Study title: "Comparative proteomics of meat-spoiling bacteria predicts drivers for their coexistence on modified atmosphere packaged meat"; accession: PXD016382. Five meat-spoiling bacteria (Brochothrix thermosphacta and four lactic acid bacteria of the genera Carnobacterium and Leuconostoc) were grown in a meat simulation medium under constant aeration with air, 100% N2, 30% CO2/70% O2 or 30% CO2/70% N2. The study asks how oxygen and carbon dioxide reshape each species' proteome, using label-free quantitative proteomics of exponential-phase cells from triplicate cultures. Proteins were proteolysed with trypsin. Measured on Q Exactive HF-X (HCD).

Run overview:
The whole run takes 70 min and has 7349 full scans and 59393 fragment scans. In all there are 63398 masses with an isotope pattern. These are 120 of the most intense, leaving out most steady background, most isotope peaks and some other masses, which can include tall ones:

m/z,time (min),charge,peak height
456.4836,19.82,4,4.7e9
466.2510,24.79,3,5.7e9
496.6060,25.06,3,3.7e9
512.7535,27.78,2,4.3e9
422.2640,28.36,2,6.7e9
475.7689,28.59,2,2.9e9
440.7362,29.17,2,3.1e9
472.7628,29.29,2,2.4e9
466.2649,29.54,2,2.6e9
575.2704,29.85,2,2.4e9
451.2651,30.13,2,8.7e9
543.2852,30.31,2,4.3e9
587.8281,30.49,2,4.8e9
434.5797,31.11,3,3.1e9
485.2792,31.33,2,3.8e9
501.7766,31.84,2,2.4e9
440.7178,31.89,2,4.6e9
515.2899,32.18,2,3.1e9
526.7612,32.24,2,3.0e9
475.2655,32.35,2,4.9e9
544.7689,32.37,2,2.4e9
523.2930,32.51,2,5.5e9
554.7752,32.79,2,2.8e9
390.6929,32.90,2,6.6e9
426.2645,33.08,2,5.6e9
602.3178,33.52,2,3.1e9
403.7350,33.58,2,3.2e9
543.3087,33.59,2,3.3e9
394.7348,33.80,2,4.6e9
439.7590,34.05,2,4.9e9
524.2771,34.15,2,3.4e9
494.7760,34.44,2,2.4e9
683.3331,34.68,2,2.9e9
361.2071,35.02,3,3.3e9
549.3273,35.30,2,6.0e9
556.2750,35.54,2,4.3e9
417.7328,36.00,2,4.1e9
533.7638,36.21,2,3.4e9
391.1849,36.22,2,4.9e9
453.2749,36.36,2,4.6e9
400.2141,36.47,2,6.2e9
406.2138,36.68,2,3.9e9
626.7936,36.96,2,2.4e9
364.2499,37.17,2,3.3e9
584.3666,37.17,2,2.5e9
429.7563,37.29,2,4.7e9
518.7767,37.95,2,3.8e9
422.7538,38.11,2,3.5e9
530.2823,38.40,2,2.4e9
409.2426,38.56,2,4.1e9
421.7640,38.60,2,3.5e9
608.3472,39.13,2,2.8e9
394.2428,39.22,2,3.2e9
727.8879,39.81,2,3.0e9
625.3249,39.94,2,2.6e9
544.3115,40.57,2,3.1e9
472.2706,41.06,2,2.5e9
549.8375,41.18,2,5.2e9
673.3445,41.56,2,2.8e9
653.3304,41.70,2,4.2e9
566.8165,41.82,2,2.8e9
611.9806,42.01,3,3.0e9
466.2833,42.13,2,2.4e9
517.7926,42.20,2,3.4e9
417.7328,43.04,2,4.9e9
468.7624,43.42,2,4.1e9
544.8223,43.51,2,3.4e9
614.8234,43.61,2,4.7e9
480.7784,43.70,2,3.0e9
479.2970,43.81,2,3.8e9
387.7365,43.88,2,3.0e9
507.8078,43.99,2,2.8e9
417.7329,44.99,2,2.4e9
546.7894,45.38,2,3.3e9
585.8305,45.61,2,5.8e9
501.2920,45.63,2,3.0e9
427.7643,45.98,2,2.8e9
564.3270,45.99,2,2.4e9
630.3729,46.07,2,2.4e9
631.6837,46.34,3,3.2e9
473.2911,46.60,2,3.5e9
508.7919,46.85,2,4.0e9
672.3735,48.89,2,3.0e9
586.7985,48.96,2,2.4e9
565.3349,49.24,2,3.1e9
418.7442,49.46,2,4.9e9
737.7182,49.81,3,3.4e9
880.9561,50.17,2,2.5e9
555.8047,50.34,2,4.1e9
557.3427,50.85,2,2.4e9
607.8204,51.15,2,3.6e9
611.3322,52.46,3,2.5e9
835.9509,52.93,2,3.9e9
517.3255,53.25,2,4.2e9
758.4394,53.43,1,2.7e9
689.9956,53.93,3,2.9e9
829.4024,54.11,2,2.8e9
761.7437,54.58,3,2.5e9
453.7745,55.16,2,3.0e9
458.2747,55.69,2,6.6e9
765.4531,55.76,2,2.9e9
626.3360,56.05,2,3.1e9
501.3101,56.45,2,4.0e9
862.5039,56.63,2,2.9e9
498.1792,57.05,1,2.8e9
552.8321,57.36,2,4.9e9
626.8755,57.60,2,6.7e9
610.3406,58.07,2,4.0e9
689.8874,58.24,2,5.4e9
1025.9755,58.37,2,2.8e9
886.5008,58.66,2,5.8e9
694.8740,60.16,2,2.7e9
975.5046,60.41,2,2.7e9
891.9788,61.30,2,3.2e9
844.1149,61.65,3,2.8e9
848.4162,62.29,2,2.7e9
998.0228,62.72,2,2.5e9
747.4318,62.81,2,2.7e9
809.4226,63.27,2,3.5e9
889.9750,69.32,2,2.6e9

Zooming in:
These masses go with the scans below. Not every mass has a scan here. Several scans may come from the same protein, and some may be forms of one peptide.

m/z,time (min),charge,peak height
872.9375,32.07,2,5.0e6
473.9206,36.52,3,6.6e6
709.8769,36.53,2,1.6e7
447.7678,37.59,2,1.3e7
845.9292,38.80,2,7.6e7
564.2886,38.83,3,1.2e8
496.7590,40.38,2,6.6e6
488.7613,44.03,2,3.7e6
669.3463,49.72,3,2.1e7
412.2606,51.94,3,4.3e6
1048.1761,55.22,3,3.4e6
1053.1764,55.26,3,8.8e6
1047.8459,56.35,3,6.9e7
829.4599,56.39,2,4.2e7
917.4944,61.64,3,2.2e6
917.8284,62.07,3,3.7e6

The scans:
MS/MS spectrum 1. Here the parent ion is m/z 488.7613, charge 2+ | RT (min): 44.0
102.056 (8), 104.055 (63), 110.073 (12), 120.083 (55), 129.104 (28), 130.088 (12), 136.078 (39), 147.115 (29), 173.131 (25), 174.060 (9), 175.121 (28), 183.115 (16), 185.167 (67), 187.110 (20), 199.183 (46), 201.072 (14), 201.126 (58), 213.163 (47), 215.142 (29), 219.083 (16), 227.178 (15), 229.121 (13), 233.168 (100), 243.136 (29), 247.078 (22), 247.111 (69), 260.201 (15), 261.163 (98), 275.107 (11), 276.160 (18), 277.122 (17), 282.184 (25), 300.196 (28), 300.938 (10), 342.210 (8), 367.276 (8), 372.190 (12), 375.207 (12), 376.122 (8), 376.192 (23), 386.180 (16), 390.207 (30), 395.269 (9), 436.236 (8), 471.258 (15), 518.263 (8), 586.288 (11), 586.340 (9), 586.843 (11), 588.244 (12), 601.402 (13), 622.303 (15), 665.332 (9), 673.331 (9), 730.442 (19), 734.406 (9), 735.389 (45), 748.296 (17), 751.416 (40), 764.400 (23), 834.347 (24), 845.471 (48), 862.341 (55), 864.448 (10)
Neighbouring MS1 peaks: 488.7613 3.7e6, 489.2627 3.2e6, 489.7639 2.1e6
Ranked matches:
  MDEIEVIK, 99%
Protein: DUF2187 domain-containing protein (KIJ12_09610, A0A9Q3SZE8)
Matched peaks: 102.056 Imm-E, 104.055 Imm-M, 129.104 y1-H2O, 130.088 y1-NH3, 147.115 y1, 219.083 a2, 247.078 b2, 260.201 y2, 376.122 b3, 601.402 y5, 730.442 y6, 845.471 y7

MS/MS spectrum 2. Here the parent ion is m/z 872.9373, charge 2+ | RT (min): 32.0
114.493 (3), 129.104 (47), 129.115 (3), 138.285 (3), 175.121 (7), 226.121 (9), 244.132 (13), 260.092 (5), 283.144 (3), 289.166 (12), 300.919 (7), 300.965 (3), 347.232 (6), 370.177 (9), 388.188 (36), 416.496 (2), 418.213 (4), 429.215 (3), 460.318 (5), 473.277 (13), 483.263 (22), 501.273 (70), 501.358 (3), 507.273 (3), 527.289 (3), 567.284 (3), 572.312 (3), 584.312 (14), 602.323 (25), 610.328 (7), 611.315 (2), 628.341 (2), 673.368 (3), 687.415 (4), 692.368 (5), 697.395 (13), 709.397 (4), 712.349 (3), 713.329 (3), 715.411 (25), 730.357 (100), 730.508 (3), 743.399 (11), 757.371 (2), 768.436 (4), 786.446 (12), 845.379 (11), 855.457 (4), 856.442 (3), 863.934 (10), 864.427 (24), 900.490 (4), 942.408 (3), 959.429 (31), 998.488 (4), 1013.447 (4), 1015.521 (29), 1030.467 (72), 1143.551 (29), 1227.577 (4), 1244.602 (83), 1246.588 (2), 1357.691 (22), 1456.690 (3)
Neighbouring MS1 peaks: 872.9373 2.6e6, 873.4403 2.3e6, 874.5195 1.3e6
Ranked matches:
  SGDKITIANDPTNENR, 99%
Protein: Lipoprotein (C122C_1402, A0A9Q3SVV7)
Matched peaks: 129.115 Imm-R, 175.121 y1, 244.132 int DK, 260.092 b3, 289.166 y2, 370.177 b4-H2O, 388.188 b4, 418.213 y3, 473.277 a5, 483.263 b5-H2O, 501.273 b5, 584.312 b6-H2O, 602.323 b6, 687.415 a7, 697.395 b7-H2O, 712.349 y6-H2O, 713.329 y6-NH3, 715.411 b7, 730.357 y6, 743.399 y13 2+, 768.436 b8-H2O, 786.446 b8, 845.379 y7, 863.934 precursor-H2O 2+, 864.427 precursor-NH3 2+, 900.490 b9, 942.408 y8-NH3, 959.429 y8, 998.488 b10-NH3, 1013.447 y9-NH3, 1015.521 b10, 1030.467 y9, 1143.551 y10, 1227.577 y11-NH3, 1244.602 y11, 1357.691 y12

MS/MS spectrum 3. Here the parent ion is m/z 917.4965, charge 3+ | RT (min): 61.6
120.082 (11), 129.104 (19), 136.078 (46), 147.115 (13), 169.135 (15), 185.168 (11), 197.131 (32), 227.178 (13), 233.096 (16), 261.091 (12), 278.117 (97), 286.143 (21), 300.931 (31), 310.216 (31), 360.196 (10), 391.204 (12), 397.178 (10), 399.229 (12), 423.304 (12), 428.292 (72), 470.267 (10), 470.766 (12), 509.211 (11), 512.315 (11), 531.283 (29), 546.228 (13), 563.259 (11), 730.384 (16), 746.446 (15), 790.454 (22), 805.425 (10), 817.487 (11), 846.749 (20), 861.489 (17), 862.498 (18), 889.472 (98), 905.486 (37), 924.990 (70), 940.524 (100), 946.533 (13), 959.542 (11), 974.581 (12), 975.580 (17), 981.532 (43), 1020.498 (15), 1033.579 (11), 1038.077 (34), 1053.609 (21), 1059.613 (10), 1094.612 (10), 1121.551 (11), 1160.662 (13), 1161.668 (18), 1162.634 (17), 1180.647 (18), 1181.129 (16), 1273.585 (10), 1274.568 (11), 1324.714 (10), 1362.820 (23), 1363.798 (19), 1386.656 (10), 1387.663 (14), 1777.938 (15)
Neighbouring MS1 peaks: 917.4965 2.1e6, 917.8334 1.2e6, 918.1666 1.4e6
Ranked matches:
  YNIGDILLAPAYGNLEKPFTGQVEK, 90%
Protein: DUF2187 domain-containing protein (KIJ12_09610, A0A9Q3SZE8)
Matched peaks: 120.082 Imm-F, 129.104 y1-H2O, 136.078 Imm-Y, 147.115 y1, 261.091 b2-NH3, 278.117 b2, 286.143 int IGD, 391.204 b3, 399.229 int IGDI, 546.228 b5-NH3, 563.259 b5, 805.425 y14 2+, 889.472 y16 2+, 905.486 y8, 924.990 y17 2+, 981.532 y18 2+, 1033.579 y9, 1038.077 y19 2+, 1094.612 y20 2+, 1162.634 y10, 1180.647 y22 2+, 1777.938 y16

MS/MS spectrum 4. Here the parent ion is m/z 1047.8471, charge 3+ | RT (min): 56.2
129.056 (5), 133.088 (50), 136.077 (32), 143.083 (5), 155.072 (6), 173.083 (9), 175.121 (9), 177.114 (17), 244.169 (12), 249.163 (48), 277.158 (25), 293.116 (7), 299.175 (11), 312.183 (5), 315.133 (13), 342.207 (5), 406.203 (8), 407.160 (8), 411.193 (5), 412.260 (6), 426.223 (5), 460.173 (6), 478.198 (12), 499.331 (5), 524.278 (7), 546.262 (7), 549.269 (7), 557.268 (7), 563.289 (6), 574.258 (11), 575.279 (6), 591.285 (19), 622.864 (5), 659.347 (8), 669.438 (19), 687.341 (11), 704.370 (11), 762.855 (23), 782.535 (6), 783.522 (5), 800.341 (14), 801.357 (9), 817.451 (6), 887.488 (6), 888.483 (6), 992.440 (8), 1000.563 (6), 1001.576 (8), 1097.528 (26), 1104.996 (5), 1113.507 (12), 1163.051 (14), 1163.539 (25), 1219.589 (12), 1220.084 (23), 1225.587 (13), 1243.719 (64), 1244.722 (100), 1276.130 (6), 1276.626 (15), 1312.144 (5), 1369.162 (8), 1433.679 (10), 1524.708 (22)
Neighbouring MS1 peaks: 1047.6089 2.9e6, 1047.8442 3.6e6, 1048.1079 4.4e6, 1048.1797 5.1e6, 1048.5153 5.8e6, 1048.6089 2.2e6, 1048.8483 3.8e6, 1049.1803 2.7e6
Ranked matches:
  IYENALLVEITENDPSDQPTVNEMNHR, 99%
Protein: DUF2187 domain-containing protein (KIJ12_09610, A0A9Q3SZE8)
Matched peaks: 136.077 Imm-Y, 175.121 y1, 249.163 a2, 277.158 b2, 299.175 int NAL, 312.183 y2, 315.133 int ENA, 342.207 int LVE, 406.203 b3, 407.160 int YEN, 412.260 int NALL, 426.223 y3, 460.173 int TEND, 478.198 int YENA, 549.269 y9 2+, 557.268 y4, 563.289 a5, 574.258 b5-NH3, 591.285 b5, 687.341 b6-NH3, 704.370 b6, 762.855 y13 2+, 817.451 b7, 992.440 y17 2+, 1097.528 y9, 1104.996 y19-NH3 2+, 1113.507 y19 2+, 1219.589 y21 2+, 1220.084 y21 2+ M+1, 1225.587 y10, 1276.130 y22 2+, 1276.626 y22 2+ M+1, 1524.708 y13

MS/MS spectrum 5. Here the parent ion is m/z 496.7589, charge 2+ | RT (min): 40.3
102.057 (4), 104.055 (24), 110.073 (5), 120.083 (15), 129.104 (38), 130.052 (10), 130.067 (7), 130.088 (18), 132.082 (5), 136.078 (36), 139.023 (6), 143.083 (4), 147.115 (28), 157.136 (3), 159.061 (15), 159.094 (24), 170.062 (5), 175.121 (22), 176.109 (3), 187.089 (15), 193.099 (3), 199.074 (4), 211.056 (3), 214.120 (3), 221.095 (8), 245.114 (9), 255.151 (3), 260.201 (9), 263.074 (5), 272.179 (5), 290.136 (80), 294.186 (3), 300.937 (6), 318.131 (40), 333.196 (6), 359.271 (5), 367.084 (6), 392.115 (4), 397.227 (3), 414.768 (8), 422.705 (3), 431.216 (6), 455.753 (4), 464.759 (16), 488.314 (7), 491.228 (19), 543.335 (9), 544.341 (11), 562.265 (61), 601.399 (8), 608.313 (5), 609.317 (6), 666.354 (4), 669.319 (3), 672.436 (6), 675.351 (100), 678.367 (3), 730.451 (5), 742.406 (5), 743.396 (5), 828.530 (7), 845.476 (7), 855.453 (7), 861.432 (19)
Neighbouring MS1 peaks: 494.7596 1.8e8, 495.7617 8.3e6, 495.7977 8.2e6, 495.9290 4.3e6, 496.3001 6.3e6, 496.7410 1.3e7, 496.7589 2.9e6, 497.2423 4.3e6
Compared with scan 1, this peptide measures about 16.00 Da heavier. Shared peaks include scan 1's y1, y2, y5, y6 and y7. Moved by the same mass: that scan's b2 to 263.074, b3 to 392.115.
Ranked matches:
  M[Oxidation]DEIEVIK, 90%
Protein: DUF2187 domain-containing protein (KIJ12_09610, A0A9Q3SZE8)
Matched peaks: 102.057 Imm-E, 104.055 Imm-M, 129.104 y1-H2O, 130.088 y1-NH3, 147.115 y1, 199.074 b2-CH4SO, 260.201 y2, 263.074 b2, 359.271 y3, 392.115 b3, 464.759 precursor-CH4SO 2+, 488.314 y4, 601.399 y5, 669.319 b6-CH4SO, 730.451 y6, 845.476 y7
Looks chimeric with: MWLASNDR (2+), giving 175.121 y1, 318.131 b2, 431.216 b3, 491.228 y4, 562.265 y5, 675.351 y6, 861.432 y7

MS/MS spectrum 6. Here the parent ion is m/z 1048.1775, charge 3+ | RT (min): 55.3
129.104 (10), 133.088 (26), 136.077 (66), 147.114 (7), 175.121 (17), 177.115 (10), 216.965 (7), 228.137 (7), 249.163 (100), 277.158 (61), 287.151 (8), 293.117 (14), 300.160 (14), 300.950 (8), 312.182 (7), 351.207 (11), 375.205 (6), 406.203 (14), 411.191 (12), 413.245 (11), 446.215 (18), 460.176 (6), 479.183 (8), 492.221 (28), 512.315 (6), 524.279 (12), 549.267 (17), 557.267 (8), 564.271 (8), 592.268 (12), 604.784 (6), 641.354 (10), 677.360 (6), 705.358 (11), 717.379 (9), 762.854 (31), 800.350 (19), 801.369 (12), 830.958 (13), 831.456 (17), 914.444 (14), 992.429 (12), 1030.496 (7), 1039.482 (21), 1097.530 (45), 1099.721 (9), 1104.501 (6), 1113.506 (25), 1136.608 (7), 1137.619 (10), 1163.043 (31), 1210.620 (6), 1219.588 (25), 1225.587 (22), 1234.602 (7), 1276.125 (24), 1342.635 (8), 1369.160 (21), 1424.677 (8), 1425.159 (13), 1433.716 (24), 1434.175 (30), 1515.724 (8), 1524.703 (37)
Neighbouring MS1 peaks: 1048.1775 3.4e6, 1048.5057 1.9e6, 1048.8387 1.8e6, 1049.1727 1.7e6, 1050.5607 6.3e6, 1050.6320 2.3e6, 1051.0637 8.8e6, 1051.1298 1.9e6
Compared with scan 4, this peptide measures about 0.99 Da heavier. Shared peaks include that scan's y9 2+, y10, y13, y13 2+, y17 2+, y19 2+, y21 2+ and y22 2+. Moved by the same mass: that scan's b5 to 592.268, b6 to 705.358.
Ranked matches:
  IYEN[Deamidated]ALLVEITENDPSDQPTVNEMNHR, 95%
Protein: DUF2187 domain-containing protein (KIJ12_09610, A0A9Q3SZE8)
Matched peaks: 136.077 Imm-Y, 175.121 y1, 249.163 a2, 277.158 b2, 293.117 int YE, 300.160 int N[Deamidated]AL, 312.182 y2, 406.203 b3, 413.245 int N[Deamidated]ALL, 460.176 int TEND, 479.183 int YEN[Deamidated]A, 492.221 y8-NH3 2+, 549.267 y9 2+, 557.267 y4, 564.271 a5, 592.268 b5, 604.784 y10-NH3 2+, 677.360 a6, 705.358 b6, 762.854 y13 2+, 800.350 y6, 992.429 y17 2+, 1097.530 y9, 1104.501 y19-H2O 2+, 1113.506 y19 2+, 1163.043 y20 2+, 1219.588 y21 2+, 1225.587 y10, 1276.125 y22 2+, 1369.160 y24 2+, 1424.677 y25-H2O 2+, 1425.159 y25-NH3 2+, 1524.703 y13

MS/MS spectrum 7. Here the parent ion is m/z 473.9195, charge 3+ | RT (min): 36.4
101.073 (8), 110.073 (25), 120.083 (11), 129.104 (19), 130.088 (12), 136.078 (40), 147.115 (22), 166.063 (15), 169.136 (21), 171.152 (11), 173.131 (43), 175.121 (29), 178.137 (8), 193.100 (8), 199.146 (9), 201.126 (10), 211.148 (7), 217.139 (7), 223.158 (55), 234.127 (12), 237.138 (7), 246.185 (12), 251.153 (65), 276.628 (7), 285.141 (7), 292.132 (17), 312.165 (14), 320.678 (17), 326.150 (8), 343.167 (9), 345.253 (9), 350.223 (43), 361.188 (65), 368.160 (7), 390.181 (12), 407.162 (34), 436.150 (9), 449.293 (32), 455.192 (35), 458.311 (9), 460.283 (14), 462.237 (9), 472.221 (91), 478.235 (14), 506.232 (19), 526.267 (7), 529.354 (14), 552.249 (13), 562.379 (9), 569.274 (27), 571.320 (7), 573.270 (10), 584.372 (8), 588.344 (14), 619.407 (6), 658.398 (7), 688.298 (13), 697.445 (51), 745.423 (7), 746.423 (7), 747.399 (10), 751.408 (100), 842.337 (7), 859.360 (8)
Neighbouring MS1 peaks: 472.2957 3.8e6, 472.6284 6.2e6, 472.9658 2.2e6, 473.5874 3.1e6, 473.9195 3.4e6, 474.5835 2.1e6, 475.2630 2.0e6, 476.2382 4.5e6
Ranked matches:
  DKNNPVYQDVVK via the M+1 peak, 99%
Protein: Lipoprotein (C122C_1402, A0A9Q3SVV7)
Matched peaks: 101.073 Imm-Q, 129.104 y1-H2O, 130.088 y1-NH3, 136.078 Imm-Y, 147.115 y1, 173.131 y3 2+, 246.185 y2, 276.628 b5-NH3 2+, 285.141 b5 2+, 326.150 int NNP, 343.167 int QDV, 345.253 y3, 407.162 int YQD, 455.192 b4-NH3, 460.283 y4, 472.221 b4, 506.232 int VYQD, 552.249 b5-NH3, 569.274 b5, 571.320 y5-NH3, 588.344 y5, 751.408 y6

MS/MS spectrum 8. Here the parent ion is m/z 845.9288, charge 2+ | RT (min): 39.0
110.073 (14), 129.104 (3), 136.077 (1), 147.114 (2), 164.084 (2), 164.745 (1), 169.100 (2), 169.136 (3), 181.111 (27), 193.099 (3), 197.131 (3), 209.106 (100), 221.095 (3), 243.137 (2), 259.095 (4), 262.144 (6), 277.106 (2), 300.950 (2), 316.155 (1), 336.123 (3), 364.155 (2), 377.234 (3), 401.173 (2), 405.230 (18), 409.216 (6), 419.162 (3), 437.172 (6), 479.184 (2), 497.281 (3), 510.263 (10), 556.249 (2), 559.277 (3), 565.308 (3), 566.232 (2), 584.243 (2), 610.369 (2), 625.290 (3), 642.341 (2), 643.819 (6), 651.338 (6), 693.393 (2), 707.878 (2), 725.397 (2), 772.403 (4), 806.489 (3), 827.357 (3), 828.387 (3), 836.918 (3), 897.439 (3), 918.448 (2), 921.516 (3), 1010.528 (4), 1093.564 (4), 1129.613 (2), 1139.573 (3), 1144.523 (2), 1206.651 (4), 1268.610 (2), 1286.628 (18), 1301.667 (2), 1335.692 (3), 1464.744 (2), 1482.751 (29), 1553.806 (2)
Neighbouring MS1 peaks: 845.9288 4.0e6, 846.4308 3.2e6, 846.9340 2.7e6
Ranked matches:
  HAPVPAAEKIDGDIEE, 90%
Protein: DUF2187 domain-containing protein (KIJ12_09610, A0A9Q3SZE8)
Matched peaks: 110.073 Imm-H, 169.100 int AP, 169.136 int PV-CO, 181.111 a2, 197.131 int PV, 209.106 b2, 243.137 int IE, 259.095 y2-H2O, 277.106 y2, 377.234 a4, 401.173 int IDGD, 405.230 b4, 497.281 int PAAEK, 565.308 b11 2+, 643.819 y12 2+, 651.338 b13 2+, 707.878 b14 2+, 772.403 b15 2+, 836.918 precursor-H2O 2+, 918.448 y8, 1129.613 b11, 1268.610 y12-H2O, 1286.628 y12, 1301.667 b13, 1464.744 y14-H2O, 1482.751 y14, 1553.806 y15

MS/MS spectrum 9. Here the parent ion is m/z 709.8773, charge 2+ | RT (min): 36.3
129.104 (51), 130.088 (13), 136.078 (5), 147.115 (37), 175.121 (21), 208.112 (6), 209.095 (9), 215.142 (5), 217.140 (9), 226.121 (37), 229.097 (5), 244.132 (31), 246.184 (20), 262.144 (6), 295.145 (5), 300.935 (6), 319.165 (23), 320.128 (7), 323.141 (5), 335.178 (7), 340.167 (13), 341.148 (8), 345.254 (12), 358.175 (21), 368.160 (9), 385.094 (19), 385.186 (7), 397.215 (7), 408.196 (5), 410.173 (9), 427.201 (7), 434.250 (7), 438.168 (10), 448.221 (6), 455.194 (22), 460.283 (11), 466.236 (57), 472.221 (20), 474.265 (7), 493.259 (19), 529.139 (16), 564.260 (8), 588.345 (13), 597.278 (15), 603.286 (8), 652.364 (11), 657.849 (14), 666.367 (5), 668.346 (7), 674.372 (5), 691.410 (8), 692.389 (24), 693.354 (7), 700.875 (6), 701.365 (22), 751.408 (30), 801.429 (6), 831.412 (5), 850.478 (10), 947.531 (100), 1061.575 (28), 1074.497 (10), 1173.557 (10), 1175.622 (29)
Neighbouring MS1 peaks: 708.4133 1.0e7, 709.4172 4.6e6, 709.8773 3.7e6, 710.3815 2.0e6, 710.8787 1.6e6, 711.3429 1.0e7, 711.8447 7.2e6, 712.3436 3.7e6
Ranked matches:
  DKNNPVYQDVVK, 99%
Protein: Lipoprotein (C122C_1402, A0A9Q3SVV7)
Matched peaks: 129.104 y1-H2O, 130.088 y1-NH3, 136.078 Imm-Y, 147.115 y1, 226.121 b2-H2O, 229.097 int NN, 244.132 b2, 246.184 y2, 340.167 b3-H2O, 341.148 b3-NH3, 345.254 y3, 358.175 b3, 455.194 b4-NH3, 460.283 y4, 472.221 b4, 474.265 y8 2+, 588.345 y5, 603.286 int PVYQD, 652.364 y11 2+, 668.346 b6, 700.875 precursor-H2O 2+, 701.365 precursor-NH3 2+, 751.408 y6, 831.412 b7, 850.478 y7, 947.531 y8, 1061.575 y9, 1074.497 b9, 1175.622 y10

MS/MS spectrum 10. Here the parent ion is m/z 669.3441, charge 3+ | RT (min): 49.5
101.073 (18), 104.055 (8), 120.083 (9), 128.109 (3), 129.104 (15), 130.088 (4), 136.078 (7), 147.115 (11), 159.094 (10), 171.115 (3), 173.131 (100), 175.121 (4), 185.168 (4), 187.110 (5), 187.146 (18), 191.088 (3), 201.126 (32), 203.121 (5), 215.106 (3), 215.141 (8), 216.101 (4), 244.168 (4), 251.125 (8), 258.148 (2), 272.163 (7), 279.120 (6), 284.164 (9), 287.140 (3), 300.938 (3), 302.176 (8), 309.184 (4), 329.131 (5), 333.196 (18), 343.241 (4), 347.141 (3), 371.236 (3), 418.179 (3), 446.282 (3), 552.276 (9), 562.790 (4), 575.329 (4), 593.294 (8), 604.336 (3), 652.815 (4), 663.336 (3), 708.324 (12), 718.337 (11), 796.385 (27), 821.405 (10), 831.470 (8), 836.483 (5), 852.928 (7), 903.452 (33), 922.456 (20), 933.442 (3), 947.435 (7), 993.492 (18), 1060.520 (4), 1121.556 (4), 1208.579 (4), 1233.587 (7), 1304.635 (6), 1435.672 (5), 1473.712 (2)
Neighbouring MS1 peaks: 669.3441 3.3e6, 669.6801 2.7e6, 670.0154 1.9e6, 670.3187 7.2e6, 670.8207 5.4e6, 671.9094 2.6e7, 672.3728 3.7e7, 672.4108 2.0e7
Ranked matches:
  TVTIGVMAGDKNEDEIWK, 99%
Protein: Lipoprotein (C122C_1402, A0A9Q3SVV7)
Matched peaks: 104.055 Imm-M, 129.104 y1-H2O, 130.088 y1-NH3, 147.115 y1, 159.094 Imm-W, 171.115 int IG, 173.131 a2, 187.146 int TI-CO, 201.126 b2, 215.141 int TI, 272.163 int TIG, 284.164 b3-H2O, 302.176 b3, 333.196 y2, 371.236 int VTIG, 446.282 y3, 575.329 y4, 652.815 y11 2+, 663.336 precursor-H2O 3+, 718.337 y12 2+, 796.385 y14 2+, 852.928 y15 2+, 903.452 y16 2+, 933.442 y7, 1233.587 y10, 1304.635 y11, 1435.672 y12

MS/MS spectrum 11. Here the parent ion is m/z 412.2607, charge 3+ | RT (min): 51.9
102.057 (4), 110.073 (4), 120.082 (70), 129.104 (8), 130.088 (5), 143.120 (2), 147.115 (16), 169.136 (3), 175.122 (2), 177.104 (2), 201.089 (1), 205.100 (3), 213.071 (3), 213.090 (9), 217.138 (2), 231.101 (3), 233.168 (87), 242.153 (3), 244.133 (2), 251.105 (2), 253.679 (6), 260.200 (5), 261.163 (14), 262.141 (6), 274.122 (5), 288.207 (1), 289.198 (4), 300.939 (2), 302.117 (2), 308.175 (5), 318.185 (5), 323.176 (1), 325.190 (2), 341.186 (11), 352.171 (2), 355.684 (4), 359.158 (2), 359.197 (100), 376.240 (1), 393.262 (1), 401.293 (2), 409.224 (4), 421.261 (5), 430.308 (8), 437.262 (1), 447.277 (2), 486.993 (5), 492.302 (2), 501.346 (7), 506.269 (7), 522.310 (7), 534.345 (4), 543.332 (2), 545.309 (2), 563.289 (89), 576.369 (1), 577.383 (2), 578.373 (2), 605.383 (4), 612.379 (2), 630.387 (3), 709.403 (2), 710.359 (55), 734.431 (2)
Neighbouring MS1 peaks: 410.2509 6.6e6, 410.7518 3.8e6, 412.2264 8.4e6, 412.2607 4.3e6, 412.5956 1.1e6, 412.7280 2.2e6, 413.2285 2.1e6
Ranked matches:
  GLHLLAEAGLIK, 90%
Protein: Lipoprotein (C122C_1402, A0A9Q3SVV7)
Matched peaks: 102.057 Imm-E, 110.073 Imm-H, 129.104 y1-H2O, 130.088 y1-NH3, 143.120 a2, 147.115 y1, 260.200 y2, 308.175 b3, 421.261 b4, 430.308 y4, 501.346 y5, 534.345 b5, 605.383 b6, 612.379 y6-H2O, 630.387 y6, 734.431 b7
Looks chimeric with: LFGFPDK (2+), giving 261.163 b2, 262.141 y2, 318.185 b3, 359.197 y3, 506.269 y4, 563.289 y5, 710.359 y6

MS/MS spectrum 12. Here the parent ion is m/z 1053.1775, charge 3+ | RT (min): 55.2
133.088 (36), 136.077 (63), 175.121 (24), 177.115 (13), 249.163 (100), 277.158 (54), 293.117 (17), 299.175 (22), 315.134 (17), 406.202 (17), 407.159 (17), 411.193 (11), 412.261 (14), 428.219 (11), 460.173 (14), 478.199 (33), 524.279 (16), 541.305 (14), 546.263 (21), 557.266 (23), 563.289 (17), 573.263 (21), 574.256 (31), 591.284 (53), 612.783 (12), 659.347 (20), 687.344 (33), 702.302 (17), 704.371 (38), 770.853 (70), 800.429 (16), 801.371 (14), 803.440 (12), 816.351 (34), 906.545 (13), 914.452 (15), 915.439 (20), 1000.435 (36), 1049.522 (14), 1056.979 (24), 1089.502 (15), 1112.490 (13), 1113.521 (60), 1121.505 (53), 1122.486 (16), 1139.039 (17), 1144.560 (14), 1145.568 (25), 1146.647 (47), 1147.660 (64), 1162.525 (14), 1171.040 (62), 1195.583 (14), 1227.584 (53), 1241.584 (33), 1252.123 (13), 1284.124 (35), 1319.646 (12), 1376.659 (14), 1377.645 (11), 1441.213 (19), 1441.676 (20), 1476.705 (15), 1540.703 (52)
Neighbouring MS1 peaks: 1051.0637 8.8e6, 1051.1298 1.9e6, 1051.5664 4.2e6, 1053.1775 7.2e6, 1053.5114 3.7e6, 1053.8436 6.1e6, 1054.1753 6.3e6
Against scan 4, the neutral mass is about 15.99 Da heavier. The peaks in common include scan 4's b2, b3, b5, b6 and y1. Shifted by that mass, divided by the ion's charge: scan 4's y4 to 573.263, y9 to 1113.521, y9 2+ to 557.266, y10 to 1241.584, y13 to 1540.703.
Ranked matches:
  IYENALLVEITENDPSDQPTVNEM[Oxidation]NHR, 99%
Protein: DUF2187 domain-containing protein (KIJ12_09610, A0A9Q3SZE8)
Matched peaks: 136.077 Imm-Y, 175.121 y1, 249.163 a2, 277.158 b2, 293.117 int YE, 299.175 int NAL, 315.134 int ENA, 406.202 b3, 407.159 int YEN, 412.261 int NALL, 428.219 int ENAL, 460.173 int TEND, 478.199 int YENA, 557.266 y9 2+, 563.289 a5, 573.263 y4, 574.256 b5-NH3, 591.284 b5, 612.783 y10-NH3 2+, 687.344 b6-NH3, 702.302 y5, 704.371 b6, 770.853 y13 2+, 800.429 b7-NH3, 816.351 y6, 1000.435 y17 2+, 1049.522 y9-CH4SO, 1056.979 y18 2+, 1089.502 y19-CH4SO 2+, 1112.490 y19-H2O 2+, 1113.521 y9, 1121.505 y19 2+, 1139.039 y20-CH4SO 2+, 1162.525 y20-NH3 2+, 1171.040 y20 2+, 1195.583 y21-CH4SO 2+, 1227.584 y21 2+, 1241.584 y10, 1252.123 y22-CH4SO 2+, 1284.124 y22 2+, 1319.646 y23 2+, 1376.659 y24 2+, 1476.705 y13-CH4SO, 1540.703 y13

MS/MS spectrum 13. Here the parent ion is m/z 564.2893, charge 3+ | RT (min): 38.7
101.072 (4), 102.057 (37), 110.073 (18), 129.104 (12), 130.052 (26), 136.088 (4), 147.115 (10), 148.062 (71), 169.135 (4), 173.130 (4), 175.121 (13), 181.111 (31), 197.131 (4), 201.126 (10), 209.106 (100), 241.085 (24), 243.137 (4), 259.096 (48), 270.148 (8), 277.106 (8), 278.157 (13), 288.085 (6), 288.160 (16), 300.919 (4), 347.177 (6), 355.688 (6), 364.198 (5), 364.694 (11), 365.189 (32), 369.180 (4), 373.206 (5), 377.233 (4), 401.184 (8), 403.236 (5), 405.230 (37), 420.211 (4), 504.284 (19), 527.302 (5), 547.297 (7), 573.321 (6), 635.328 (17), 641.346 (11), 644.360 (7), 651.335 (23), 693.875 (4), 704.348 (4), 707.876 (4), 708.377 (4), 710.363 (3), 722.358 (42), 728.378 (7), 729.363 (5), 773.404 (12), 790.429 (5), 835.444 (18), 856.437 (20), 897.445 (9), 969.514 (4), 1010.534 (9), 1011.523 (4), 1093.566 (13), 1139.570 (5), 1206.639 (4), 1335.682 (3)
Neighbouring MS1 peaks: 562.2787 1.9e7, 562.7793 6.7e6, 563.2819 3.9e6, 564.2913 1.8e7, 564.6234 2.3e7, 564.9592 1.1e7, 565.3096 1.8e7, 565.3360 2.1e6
Same neutral mass as scan 8, in a different charge state and at about the same time. The peaks in common include scan 8's b2, b4, b13 2+, b14 2+ and y2.
Ranked matches:
  HAPVPAAEKIDGDIEE, 99%
Protein: DUF2187 domain-containing protein (KIJ12_09610, A0A9Q3SZE8)
Matched peaks: 102.057 Imm-E, 110.073 Imm-H, 130.052 y1-H2O, 148.062 y1, 169.135 int PV-CO, 181.111 a2, 197.131 int PV, 209.106 b2, 243.137 int IE, 259.096 y2-H2O, 277.106 y2, 278.157 b6-H2O 2+, 288.085 int DGD, 369.180 int PAAE, 377.233 a4, 405.230 b4, 573.321 b6, 644.360 b7, 651.335 b13 2+, 707.876 b14 2+, 708.377 b14 2+ M+1, 773.404 b8

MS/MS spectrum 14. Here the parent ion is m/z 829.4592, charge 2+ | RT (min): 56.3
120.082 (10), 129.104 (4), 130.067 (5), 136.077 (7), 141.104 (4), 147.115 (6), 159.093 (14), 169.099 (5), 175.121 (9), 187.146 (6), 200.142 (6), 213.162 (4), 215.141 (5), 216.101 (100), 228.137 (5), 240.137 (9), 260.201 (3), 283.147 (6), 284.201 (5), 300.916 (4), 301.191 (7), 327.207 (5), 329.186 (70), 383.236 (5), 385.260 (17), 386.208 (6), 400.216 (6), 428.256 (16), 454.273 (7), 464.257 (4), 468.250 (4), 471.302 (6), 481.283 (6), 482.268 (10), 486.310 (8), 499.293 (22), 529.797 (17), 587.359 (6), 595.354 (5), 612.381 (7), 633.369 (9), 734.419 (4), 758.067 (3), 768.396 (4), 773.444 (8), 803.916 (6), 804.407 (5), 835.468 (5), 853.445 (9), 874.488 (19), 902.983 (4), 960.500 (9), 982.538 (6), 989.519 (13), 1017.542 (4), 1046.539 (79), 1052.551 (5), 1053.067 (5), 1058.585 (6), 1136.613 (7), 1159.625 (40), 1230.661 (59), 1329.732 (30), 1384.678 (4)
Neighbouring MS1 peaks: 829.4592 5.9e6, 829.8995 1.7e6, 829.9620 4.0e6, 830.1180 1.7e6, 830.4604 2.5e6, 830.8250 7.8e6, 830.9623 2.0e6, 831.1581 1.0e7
Ranked matches:
  TNIVAIGDTWTTPLR, 99%
Protein: Lipoprotein (C122C_1402, A0A9Q3SVV7)
Matched peaks: 159.093 Imm-W, 175.121 y1, 200.142 int NI-CO, 213.162 int IV, 216.101 b2, 228.137 int NI, 284.201 int IVA, 301.191 a3, 327.207 int NIV, 329.186 b3, 385.260 y3, 428.256 b4, 471.302 a5, 481.283 b5-H2O, 482.268 b5-NH3, 486.310 y4, 499.293 b5, 587.359 y5, 595.354 b6-NH3, 612.381 b6, 773.444 y6, 874.488 y7, 989.519 y8, 1046.539 y9, 1159.625 y10, 1230.661 y11, 1329.732 y12

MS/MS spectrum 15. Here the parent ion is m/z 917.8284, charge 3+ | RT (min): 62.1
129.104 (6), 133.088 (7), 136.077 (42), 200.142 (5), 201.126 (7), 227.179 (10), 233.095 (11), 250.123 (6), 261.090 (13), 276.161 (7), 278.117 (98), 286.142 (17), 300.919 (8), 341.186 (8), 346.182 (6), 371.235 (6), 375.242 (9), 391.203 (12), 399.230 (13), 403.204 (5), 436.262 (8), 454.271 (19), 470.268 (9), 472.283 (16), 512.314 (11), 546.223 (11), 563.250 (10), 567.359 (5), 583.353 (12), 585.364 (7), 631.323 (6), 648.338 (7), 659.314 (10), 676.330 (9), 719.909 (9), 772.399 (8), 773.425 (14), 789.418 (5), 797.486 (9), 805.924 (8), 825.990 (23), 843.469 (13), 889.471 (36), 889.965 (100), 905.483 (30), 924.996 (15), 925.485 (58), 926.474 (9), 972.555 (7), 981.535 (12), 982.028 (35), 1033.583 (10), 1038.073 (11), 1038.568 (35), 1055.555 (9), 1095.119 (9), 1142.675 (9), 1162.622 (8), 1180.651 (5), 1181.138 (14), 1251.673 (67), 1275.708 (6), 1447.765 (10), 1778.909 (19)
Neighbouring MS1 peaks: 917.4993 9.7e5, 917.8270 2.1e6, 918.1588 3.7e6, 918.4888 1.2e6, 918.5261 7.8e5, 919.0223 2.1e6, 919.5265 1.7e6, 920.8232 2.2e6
Relative to scan 3, the neutral mass is about 1.00 Da heavier. Shared peaks include that scan's b2, b3, b5, y8, y9 and y10. Moved by the same mass, divided by the ion's charge: scan 3's y14 2+ to 805.924, y16 to 1778.909, y16 2+ to 889.965, y17 2+ to 925.485, y18 2+ to 982.028.
Ranked matches:
  YNIGDILLAPAYGN[Deamidated]LEKPFTGQVEK, 95%
Protein: DUF2187 domain-containing protein (KIJ12_09610, A0A9Q3SZE8)
Matched peaks: 129.104 y1-H2O, 136.077 Imm-Y, 227.179 int IL, 250.123 a2, 261.090 b2-NH3, 276.161 y2, 278.117 b2, 286.142 int IGD, 346.182 int PFT, 371.235 int LEK, 391.203 b3, 399.230 int IGDI, 403.204 int APAY, 546.223 b5-NH3, 563.250 b5, 659.314 b6-NH3, 676.330 b6, 772.399 b7-NH3, 789.418 b7, 805.924 y14 2+, 889.965 y16 2+, 905.483 y8, 925.485 y17 2+, 982.028 y18 2+, 1033.583 y9, 1038.568 y19 2+, 1095.119 y20 2+, 1162.622 y10, 1181.138 y22 2+, 1275.708 y11, 1447.765 y13, 1778.909 y16

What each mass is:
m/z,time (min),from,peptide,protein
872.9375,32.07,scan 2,SGDKITIANDPTNENR,Lipoprotein (A0A9Q3SVV7)
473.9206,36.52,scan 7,DKNNPVYQDVVK via the M+1 peak,Lipoprotein (A0A9Q3SVV7)
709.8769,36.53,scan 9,DKNNPVYQDVVK,Lipoprotein (A0A9Q3SVV7)
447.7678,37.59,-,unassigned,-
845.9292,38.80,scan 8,HAPVPAAEKIDGDIEE,DUF2187 domain-containing protein (A0A9Q3SZE8)
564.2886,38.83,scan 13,HAPVPAAEKIDGDIEE,DUF2187 domain-containing protein (A0A9Q3SZE8)
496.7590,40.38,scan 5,M[Oxidation]DEIEVIK,DUF2187 domain-containing protein (A0A9Q3SZE8)
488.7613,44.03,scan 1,MDEIEVIK,DUF2187 domain-containing protein (A0A9Q3SZE8)
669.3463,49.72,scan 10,TVTIGVMAGDKNEDEIWK,Lipoprotein (A0A9Q3SVV7)
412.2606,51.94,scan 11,GLHLLAEAGLIK,Lipoprotein (A0A9Q3SVV7)
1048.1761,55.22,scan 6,IYEN[Deamidated]ALLVEITENDPSDQPTVNEMNHR,DUF2187 domain-containing protein (A0A9Q3SZE8)
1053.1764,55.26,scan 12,IYENALLVEITENDPSDQPTVNEM[Oxidation]NHR,DUF2187 domain-containing protein (A0A9Q3SZE8)
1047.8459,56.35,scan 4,IYENALLVEITENDPSDQPTVNEMNHR,DUF2187 domain-containing protein (A0A9Q3SZE8)
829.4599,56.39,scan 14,TNIVAIGDTWTTPLR,Lipoprotein (A0A9Q3SVV7)
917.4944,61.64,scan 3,YNIGDILLAPAYGNLEKPFTGQVEK,DUF2187 domain-containing protein (A0A9Q3SZE8)
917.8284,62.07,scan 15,YNIGDILLAPAYGN[Deamidated]LEKPFTGQVEK,DUF2187 domain-containing protein (A0A9Q3SZE8)

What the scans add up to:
- Scans 1, 3, 4, 5, 6, 8, 12, 13 and 15: 4 peptides of DUF2187 domain-containing protein (KIJ12_09610, A0A9Q3SZE8). These scans cover residues 12-63 and 68-91 of its 91 residues.
- Scans 2, 7, 9, 10, 11 and 14: 5 peptides of Lipoprotein (C122C_1402, A0A9Q3SVV7). These scans cover residues 35-52, 106-120, 134-161 and 242-253 of its 280 residues.